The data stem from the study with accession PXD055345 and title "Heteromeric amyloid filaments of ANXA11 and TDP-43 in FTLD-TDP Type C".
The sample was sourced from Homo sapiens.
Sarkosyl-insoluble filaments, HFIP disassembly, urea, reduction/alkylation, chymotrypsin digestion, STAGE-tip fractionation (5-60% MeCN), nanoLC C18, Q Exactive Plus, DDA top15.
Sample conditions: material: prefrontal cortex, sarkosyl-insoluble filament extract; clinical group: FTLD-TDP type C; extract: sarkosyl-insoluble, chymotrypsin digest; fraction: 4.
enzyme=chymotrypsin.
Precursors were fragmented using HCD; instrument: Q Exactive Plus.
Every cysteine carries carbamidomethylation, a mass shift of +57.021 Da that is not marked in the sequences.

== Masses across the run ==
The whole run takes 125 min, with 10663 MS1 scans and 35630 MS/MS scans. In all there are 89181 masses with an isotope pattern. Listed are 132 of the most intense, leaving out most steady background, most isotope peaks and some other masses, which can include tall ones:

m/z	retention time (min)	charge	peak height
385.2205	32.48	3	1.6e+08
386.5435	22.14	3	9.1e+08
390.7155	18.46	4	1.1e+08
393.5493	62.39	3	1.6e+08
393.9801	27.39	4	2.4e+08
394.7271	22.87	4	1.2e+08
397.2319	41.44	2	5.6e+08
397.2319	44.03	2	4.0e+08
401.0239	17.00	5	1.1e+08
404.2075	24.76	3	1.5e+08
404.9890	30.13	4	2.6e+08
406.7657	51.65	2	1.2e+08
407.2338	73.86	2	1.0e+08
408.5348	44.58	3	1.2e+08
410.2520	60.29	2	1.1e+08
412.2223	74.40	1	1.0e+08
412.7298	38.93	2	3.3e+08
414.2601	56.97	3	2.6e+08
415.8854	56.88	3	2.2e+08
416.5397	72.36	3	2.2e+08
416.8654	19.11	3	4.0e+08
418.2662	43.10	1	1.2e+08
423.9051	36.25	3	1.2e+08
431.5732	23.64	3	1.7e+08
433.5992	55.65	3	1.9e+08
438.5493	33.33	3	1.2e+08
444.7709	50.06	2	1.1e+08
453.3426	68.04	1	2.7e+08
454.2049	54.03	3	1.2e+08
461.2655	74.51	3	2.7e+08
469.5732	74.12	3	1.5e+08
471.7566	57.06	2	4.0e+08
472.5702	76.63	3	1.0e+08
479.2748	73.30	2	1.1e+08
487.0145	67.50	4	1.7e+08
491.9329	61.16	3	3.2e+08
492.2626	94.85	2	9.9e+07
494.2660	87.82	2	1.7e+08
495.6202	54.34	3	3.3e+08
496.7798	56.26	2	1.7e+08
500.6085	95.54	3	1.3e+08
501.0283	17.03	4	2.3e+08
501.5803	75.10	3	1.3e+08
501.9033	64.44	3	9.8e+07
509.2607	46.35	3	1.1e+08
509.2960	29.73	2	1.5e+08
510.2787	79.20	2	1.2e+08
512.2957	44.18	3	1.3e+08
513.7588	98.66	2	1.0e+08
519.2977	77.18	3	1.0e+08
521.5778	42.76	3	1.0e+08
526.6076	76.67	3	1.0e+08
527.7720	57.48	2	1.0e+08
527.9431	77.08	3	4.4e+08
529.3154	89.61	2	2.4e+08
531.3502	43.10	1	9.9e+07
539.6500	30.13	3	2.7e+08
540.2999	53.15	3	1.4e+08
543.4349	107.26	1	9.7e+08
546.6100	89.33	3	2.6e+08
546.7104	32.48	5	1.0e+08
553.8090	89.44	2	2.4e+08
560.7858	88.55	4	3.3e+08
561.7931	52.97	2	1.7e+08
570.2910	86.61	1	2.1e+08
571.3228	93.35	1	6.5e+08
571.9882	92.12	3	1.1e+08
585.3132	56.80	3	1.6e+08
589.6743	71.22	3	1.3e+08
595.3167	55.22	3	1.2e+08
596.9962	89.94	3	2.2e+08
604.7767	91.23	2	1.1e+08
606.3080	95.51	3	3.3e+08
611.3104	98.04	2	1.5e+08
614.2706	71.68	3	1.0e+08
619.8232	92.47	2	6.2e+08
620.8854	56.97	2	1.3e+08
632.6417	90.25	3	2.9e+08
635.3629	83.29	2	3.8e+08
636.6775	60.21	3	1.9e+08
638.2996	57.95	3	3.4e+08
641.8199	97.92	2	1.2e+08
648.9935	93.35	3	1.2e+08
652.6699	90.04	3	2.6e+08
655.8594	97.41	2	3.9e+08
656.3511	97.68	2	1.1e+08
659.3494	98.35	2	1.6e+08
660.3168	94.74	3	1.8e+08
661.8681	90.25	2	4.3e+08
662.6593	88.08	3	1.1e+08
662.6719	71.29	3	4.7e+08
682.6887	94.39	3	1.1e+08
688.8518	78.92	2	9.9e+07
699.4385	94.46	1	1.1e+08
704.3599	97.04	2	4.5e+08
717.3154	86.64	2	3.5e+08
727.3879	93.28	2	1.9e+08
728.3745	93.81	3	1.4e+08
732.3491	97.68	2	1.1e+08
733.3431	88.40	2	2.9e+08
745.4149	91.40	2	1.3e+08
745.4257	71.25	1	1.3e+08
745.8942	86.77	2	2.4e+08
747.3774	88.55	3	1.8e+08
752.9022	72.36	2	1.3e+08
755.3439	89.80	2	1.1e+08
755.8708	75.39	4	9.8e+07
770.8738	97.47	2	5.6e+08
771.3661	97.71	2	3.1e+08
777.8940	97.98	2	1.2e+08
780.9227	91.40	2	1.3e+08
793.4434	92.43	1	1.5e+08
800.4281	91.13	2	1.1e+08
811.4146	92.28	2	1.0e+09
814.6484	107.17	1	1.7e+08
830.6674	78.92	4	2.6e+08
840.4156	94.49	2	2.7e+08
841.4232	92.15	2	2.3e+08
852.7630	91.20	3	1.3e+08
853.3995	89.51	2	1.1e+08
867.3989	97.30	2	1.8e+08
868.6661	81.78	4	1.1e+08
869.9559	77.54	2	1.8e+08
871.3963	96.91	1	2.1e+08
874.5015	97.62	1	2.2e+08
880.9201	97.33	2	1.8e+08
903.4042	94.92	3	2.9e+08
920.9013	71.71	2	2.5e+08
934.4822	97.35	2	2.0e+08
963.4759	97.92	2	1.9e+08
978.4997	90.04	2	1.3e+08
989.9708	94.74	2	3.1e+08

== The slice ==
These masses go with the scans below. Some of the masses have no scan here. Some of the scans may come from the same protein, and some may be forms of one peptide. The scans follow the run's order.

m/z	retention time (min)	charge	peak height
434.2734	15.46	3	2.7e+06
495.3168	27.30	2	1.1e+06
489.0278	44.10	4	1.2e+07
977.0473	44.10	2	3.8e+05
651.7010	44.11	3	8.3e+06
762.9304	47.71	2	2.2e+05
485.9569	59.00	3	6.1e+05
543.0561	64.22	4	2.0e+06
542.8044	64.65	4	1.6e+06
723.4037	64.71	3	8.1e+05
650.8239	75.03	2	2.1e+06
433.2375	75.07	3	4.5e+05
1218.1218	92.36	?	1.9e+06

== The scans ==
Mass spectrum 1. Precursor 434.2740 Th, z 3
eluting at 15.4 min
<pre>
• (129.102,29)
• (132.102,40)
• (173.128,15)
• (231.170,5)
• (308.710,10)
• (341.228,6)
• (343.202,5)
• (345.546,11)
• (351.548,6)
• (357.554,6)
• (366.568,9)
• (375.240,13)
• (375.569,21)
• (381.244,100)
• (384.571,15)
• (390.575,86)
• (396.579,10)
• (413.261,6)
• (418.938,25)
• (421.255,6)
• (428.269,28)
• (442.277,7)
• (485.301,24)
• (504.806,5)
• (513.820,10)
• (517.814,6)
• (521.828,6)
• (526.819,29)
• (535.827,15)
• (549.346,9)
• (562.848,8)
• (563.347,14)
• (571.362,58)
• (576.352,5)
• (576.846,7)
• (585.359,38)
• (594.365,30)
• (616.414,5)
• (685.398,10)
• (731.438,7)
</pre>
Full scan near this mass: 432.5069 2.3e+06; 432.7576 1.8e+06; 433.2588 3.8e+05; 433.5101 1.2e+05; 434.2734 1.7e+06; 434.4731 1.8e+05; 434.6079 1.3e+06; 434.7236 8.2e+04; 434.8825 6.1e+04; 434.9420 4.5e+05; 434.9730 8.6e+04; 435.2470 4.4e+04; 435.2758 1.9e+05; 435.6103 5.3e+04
Matched peaks:
- y1, 132.102
- y2, 231.170
- y5, 616.414
- y5++, 308.710
- y6, 731.438
- b3, 341.228
- b4, 442.277
- b6, 685.398
- b6++, 343.202
- b7++, 421.255
- b8++, 485.301
- b9++, 535.827
- b10++, 585.359
- b9-H2O++, 526.819
- b10-H2O++, 576.352
- b10-NH3++, 576.846
- precursor-H2O+++, 428.269
First choice: RIATKDRKTVL
Chance of being right: 0.99
Runners-up: none
Protein: Trifunctional enzyme subunit alpha, mitochondrial (HADHA, P40939)

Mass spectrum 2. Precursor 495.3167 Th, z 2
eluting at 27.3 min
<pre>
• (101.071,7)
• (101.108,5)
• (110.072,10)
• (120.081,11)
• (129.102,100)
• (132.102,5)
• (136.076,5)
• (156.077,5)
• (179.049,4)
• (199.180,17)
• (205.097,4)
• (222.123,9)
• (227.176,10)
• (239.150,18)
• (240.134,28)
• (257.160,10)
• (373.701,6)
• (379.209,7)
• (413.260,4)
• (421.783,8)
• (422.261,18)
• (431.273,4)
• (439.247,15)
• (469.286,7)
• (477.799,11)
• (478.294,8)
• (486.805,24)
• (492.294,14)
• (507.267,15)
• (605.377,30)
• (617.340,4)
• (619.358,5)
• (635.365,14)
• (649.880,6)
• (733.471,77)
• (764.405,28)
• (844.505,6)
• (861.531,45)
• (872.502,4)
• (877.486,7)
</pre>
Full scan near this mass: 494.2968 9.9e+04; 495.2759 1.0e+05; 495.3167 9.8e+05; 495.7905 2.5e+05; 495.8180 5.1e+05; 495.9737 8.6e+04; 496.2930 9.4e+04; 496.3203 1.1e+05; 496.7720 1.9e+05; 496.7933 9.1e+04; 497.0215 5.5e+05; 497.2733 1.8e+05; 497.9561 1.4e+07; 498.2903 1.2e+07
Matched peaks:
- y3, 379.209
- y4, 492.294
- y5, 605.377
- y6, 733.471
- y7, 861.531
- y7++, 431.273
- b2, 257.160
- y2-H2O, 205.097
- y7-NH3, 844.505
- b2-H2O, 239.150
- b2-NH3, 240.134
- a1, 101.108
- precursor-NH3++, 486.805
- internal II-CO, 199.180
- internal II, 227.176
- imm. Q, 101.071
- imm. F, 120.081
First choice: KQKIIRGF
Chance of being right: 0.99
Runners-up: none
Protein: Pyruvate dehydrogenase E1 component subunit alpha, somatic form, mitochondrial (PDHA1, P08559)

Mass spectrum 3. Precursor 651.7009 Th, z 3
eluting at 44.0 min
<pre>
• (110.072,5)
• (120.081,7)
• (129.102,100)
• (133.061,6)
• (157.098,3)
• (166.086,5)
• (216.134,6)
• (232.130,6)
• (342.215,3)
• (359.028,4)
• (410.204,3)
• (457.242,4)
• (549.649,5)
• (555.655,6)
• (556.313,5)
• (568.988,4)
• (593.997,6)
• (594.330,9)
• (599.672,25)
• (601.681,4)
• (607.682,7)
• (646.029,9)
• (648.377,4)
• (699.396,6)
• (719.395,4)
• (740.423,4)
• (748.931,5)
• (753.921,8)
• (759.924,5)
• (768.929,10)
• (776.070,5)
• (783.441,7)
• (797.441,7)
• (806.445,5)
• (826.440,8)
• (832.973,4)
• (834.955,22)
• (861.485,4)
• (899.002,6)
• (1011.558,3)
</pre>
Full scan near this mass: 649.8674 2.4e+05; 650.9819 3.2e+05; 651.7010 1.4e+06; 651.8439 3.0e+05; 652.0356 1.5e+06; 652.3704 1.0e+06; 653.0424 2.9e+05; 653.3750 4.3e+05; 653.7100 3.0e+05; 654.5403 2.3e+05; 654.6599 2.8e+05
Matched peaks:
- y1, 133.061
- y2, 232.130
- y13++, 699.396
- y14++, 748.931
- y15++, 806.445
- y16++, 834.955
- y17++, 899.002
- y17+++, 599.672
- b2, 157.098
- b4, 342.215
- b5, 457.242
- b6, 556.313
- b13++, 648.377
- b15++, 753.921
- b16++, 797.441
- b17++, 861.485
- y14-NH3++, 740.423
- y16-NH3++, 826.440
- a2, 129.102
- precursor-NH3+++, 646.029
- internal SK, 216.134
First choice: GVKGDVAVVRINSPNSKVN
Chance of being right: 0.99
Runners-up: none
Protein: Trifunctional enzyme subunit alpha, mitochondrial (HADHA, P40939)

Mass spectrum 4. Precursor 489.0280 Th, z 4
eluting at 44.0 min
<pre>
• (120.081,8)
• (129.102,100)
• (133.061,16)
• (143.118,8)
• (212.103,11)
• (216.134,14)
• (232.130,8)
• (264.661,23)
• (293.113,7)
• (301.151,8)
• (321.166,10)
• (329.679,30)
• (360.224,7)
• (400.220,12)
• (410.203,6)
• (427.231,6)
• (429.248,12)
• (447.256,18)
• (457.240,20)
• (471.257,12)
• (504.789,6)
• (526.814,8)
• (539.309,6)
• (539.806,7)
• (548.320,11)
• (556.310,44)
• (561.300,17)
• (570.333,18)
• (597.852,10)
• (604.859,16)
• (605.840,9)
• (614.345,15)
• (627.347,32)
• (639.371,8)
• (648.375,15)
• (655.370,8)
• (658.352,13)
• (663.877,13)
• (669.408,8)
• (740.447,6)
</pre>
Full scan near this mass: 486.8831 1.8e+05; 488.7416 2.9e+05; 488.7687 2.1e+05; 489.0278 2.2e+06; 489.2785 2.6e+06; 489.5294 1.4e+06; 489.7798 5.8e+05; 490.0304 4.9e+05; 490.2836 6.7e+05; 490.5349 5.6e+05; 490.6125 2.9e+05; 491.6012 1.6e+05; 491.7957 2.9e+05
Same neutral mass as scan 3, at another charge and at about the same time. The peaks in common include scan 3's b5, b6, b13++, y1 and y2.
Matched peaks:
- y1, 133.061
- y2, 232.130
- y3, 360.224
- y4, 447.256
- y5, 561.300
- y6, 658.352
- y6++, 329.679
- y11++, 614.345
- y12++, 663.877
- b5, 457.240
- b6, 556.310
- b7, 627.347
- b12++, 604.859
- b13++, 648.375
- y4-H2O, 429.248
- y6-NH3++, 321.166
- y12-NH3++, 655.370
- b13-H2O++, 639.371
- a2, 129.102
- internal PN, 212.103
- internal SK, 216.134
- internal KGD, 301.151
- internal VKGD, 400.220
- internal PNSK, 427.231
First choice: GVKGDVAVVRINSPNSKVN
Chance of being right: 0.99
Runners-up: none
Protein: Trifunctional enzyme subunit alpha, mitochondrial (HADHA, P40939)

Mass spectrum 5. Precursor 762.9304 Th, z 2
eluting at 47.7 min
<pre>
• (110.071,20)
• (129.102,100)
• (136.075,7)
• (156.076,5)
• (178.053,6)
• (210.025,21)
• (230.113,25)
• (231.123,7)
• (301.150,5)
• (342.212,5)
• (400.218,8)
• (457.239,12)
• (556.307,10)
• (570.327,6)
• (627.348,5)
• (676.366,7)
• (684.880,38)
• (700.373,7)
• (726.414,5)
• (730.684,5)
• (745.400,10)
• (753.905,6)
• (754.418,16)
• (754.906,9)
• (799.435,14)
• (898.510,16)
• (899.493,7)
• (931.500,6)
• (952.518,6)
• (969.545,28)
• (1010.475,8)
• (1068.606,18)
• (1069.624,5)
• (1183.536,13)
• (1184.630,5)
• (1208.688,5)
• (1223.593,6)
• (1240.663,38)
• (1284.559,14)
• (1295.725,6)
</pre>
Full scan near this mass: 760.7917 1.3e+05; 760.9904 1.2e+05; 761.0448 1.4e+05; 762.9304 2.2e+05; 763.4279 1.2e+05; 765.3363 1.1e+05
Relative to scan 3, this peptide measures about 428.23 Da lighter. Recurring here: scan 3's b4, b5 and b6. Shifted by that mass, divided by the ion's charge: scan 3's y17++ to 684.880 (y13++ here).
Matched peaks:
- y2, 230.113
- y6, 700.373
- y7, 799.435
- y7++, 400.218
- y8, 898.510
- y9, 969.545
- y10, 1068.606
- y12, 1240.663
- y13++, 684.880
- b4, 342.212
- b5, 457.239
- b6, 556.307
- b7, 627.348
- b8, 726.414
- b12, 1208.688
- b13, 1295.725
- y9-NH3, 952.518
- y13-NH3++, 676.366
- a2, 129.102
- precursor-NH3++, 754.418
- internal KGD, 301.150
First choice: GVKGDVAVVRINSPN
Chance of being right: 0.99
Runners-up: none
Protein: Trifunctional enzyme subunit alpha, mitochondrial (HADHA, P40939)

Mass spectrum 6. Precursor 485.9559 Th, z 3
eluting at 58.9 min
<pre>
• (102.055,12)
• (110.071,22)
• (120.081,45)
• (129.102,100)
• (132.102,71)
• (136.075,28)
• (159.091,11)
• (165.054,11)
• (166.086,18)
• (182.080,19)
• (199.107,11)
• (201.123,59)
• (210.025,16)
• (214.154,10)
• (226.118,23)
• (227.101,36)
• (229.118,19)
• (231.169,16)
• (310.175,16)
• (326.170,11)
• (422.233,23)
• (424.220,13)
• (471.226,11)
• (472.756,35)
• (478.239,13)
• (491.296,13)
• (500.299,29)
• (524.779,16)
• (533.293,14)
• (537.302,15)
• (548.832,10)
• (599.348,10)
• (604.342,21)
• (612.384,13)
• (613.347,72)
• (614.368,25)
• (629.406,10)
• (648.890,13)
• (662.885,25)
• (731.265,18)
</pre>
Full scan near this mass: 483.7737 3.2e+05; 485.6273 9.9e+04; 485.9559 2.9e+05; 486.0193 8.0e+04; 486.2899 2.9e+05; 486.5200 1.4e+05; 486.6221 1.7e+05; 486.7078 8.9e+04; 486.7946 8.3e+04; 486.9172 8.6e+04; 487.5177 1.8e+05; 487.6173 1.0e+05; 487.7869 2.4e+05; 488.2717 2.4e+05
Matched peaks:
- y1, 132.102
- y2, 231.169
- b9++, 500.299
- b10++, 548.832
- b11++, 613.347
- b12++, 662.885
- b2-H2O, 226.118
- b2-NH3, 227.101
- b9-H2O++, 491.296
- b11-H2O++, 604.342
- internal PEV, 326.170
- imm. E, 102.055
First choice: KDRKTVLGTPEVL
Chance of being right: 0.90
Runners-up: none
Protein: Trifunctional enzyme subunit alpha, mitochondrial (HADHA, P40939)

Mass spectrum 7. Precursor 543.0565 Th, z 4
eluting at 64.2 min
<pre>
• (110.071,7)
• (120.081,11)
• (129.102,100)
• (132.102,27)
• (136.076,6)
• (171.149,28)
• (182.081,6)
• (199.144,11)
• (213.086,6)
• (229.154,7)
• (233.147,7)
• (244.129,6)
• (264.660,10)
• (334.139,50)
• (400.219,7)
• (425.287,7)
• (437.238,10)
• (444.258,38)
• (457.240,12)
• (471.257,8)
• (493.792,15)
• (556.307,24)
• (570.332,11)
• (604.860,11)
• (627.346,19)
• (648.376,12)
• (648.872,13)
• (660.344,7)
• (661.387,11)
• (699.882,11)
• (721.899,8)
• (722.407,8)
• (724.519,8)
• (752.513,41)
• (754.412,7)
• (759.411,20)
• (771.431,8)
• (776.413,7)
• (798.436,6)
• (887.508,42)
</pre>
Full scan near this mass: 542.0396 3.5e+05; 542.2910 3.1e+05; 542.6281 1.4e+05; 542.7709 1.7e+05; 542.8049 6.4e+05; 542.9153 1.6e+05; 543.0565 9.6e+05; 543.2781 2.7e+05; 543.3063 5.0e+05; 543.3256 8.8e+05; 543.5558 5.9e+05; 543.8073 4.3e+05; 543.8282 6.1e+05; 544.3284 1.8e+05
Matched peaks:
- y1, 132.102
- y2, 233.147
- y6, 661.387
- y7, 776.413
- y8++, 437.238
- y13++, 721.899
- y14++, 771.431
- b5, 457.240
- b6, 556.307
- b7, 627.346
- b12++, 604.860
- b13++, 648.376
- b15++, 754.412
- y15-NH3++, 798.436
- a2, 129.102
- internal VV-CO, 171.149
- internal VV, 199.144
- internal PN(+0.98), 213.086
- internal VKGD, 400.219
- b13++ isotope, 648.872
- y13++ isotope, 722.407
First choice: GVKGDVAVVRINSPN(+0.98)SKVNTL selected as M+1
Chance of being right: 0.85
Runners-up: none
Protein: Trifunctional enzyme subunit alpha, mitochondrial (HADHA, P40939)

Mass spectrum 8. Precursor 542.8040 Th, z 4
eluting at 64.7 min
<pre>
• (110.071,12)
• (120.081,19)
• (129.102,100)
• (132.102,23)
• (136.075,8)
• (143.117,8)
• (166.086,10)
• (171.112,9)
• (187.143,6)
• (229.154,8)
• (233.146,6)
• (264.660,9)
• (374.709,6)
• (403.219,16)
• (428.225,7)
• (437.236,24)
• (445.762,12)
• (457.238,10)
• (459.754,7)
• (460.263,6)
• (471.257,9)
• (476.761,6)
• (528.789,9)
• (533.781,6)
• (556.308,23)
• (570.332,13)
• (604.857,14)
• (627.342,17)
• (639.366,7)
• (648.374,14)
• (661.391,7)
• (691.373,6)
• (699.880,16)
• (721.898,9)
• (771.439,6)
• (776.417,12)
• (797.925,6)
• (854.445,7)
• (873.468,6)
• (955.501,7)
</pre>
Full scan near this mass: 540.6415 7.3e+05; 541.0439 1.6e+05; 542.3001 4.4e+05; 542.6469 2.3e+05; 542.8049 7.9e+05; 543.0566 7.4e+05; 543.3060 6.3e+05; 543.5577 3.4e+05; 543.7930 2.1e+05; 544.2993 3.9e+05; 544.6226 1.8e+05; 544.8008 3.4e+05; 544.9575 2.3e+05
Against scan 4, this peptide measures about 215.10 Da heavier. Recurring here: that scan's b5, b6, b7, b12++ and b13++. Moved by the same mass, divided by the ion's charge: that scan's y5 to 776.417 (y7 here), y6 to 873.468 (y8 here), y6++ to 437.236 (y8++ here), y11++ to 721.898 (y13++ here), y12++ to 771.439 (y14++ here).
Matched peaks:
- y1, 132.102
- y2, 233.146
- y6, 661.391
- y7, 776.417
- y8, 873.468
- y8++, 437.236
- y13++, 721.898
- y14++, 771.439
- b5, 457.238
- b6, 556.308
- b7, 627.342
- b12++, 604.857
- b13++, 648.374
- b16++, 797.925
- y8-H2O++, 428.225
- b13-H2O++, 639.366
- a2, 129.102
- internal VA-CO, 143.117
- internal VA, 171.112
First choice: GVKGDVAVVRINSPN(+0.98)SKVNTL
Chance of being right: 0.90
Runners-up: GVKGDVAVVRINSPNSKVN(+0.98)TL - 0.05
The doubt is over which residue is modified.
Protein: Trifunctional enzyme subunit alpha, mitochondrial (HADHA, P40939)

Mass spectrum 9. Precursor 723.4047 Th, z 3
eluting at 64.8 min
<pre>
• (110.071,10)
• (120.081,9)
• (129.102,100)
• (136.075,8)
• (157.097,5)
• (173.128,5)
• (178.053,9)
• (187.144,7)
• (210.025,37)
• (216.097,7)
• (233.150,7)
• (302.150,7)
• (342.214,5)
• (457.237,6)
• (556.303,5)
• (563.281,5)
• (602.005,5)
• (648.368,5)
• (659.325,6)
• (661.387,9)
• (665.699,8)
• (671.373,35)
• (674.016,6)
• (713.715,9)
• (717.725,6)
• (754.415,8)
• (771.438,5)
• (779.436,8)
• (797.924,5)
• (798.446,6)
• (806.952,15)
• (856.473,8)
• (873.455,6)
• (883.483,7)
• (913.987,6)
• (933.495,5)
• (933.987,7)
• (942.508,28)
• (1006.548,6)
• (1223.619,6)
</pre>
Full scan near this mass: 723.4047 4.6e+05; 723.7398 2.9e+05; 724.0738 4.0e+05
The same neutral mass as scan 8, in a different charge state and at about the same time. Recurring here: that scan's b5, b6, b13++, b16++, y2, y6, y8 and y14++.
Matched peaks:
- y2, 233.150
- y6, 661.387
- y8, 873.455
- y14++, 771.438
- y15++, 806.952
- y16++, 856.473
- y17++, 913.987
- y18++, 942.508
- y19++, 1006.548
- y19+++, 671.373
- b2, 157.097
- b4, 342.214
- b5, 457.237
- b6, 556.303
- b13++, 648.368
- b15++, 754.415
- b16++, 797.924
- y15-NH3++, 798.446
- y18-H2O++, 933.495
- y18-NH3++, 933.987
- a2, 129.102
- precursor-NH3+++, 717.725
- internal NT, 216.097
First choice: GVKGDVAVVRINSPN(+0.98)SKVNTL
Chance of being right: 0.95
Runners-up: none
Protein: Trifunctional enzyme subunit alpha, mitochondrial (HADHA, P40939)

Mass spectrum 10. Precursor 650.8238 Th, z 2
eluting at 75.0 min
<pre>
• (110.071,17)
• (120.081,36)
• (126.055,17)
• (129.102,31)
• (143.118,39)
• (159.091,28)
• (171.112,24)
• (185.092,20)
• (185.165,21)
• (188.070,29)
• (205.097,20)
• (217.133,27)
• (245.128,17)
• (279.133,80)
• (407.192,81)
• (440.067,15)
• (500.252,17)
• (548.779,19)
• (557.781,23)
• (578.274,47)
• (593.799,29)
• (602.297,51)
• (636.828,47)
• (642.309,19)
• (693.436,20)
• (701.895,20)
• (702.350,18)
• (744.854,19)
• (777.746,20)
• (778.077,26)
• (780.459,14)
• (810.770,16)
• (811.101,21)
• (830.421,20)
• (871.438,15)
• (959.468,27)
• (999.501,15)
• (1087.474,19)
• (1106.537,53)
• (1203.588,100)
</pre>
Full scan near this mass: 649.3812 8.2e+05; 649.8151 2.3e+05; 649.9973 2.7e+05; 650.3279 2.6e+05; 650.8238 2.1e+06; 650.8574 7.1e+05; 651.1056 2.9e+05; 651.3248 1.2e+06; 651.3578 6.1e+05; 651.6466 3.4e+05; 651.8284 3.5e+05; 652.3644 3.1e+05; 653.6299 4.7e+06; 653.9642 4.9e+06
Matched peaks:
- y1, 205.097
- y7, 830.421
- y8, 959.468
- y9, 1106.537
- y10, 1203.588
- y10++, 602.297
- b10++, 548.779
- precursor-NH3++, 642.309
- imm. F, 120.081
- imm. W, 159.091
First choice: PPFEVRGANQW
Chance of being right: 0.99
Runners-up: none
Protein: Pyruvate dehydrogenase E1 component subunit alpha, somatic form, mitochondrial (PDHA1, P08559)

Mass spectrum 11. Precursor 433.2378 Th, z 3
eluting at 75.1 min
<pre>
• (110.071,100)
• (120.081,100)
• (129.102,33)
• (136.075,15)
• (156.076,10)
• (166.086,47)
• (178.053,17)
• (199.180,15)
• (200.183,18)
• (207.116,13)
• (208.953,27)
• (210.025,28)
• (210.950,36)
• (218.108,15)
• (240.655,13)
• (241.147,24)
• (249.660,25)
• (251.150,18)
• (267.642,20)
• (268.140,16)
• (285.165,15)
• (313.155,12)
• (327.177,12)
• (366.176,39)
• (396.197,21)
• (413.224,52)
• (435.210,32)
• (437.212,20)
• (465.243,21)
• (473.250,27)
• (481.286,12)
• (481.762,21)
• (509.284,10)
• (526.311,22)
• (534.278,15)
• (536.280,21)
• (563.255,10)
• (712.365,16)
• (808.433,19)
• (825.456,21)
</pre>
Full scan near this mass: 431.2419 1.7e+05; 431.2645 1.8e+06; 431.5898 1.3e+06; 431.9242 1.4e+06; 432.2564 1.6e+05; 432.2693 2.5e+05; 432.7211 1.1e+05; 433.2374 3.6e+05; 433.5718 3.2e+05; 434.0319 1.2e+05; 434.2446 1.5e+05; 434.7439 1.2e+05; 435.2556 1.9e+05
Matched peaks:
- y1, 166.086
- y4, 473.250
- b2, 285.165
- b3, 413.224
- b3++, 207.116
- b4, 526.311
- b7, 825.456
- b8++, 481.762
- b2-NH3, 268.140
- b3-NH3, 396.197
- b4-NH3, 509.284
- b7-NH3, 808.433
- internal IH, 251.150
- internal DIH, 366.176
- internal ADIH, 437.212
- internal DIHV, 465.243
- imm. H, 110.071
- imm. F, 120.081
First choice: QRQIADIHVAF
Chance of being right: 0.99
Runners-up: none
Protein: Nesprin-1 (SYNE1, Q8NF91)

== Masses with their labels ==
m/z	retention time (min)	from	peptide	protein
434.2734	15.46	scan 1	RIATKDRKTVL	HADHA
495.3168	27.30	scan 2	KQKIIRGF	PDHA1
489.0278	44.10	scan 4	GVKGDVAVVRINSPNSKVN	HADHA
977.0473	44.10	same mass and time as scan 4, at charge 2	GVKGDVAVVRINSPNSKVN	HADHA
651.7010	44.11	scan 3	GVKGDVAVVRINSPNSKVN	HADHA
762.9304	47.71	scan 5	GVKGDVAVVRINSPN	HADHA
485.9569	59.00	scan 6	KDRKTVLGTPEVL	HADHA
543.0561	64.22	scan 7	GVKGDVAVVRINSPN(+0.98)SKVNTL selected as M+1	HADHA
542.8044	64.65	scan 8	GVKGDVAVVRINSPN(+0.98)SKVNTL (site uncertain)	HADHA
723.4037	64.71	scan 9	GVKGDVAVVRINSPN(+0.98)SKVNTL	HADHA
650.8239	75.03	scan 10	PPFEVRGANQW	PDHA1
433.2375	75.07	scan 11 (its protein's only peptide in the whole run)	QRQIADIHVAF	SYNE1 (rests on one peptide)
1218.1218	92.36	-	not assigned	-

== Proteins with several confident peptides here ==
- Scans 1, 3, 4, 5, 6, 7, 8 and 9: 5 peptides of Trifunctional enzyme subunit alpha, mitochondrial (HADHA, P40939). These scans cover residues 44-64 and 159-175 of its 763 residues.
- Scans 2 and 10: 2 peptides of Pyruvate dehydrogenase E1 component subunit alpha, somatic form, mitochondrial (PDHA1, P08559). These scans cover residues 83-90 and 373-383 of its 390 residues.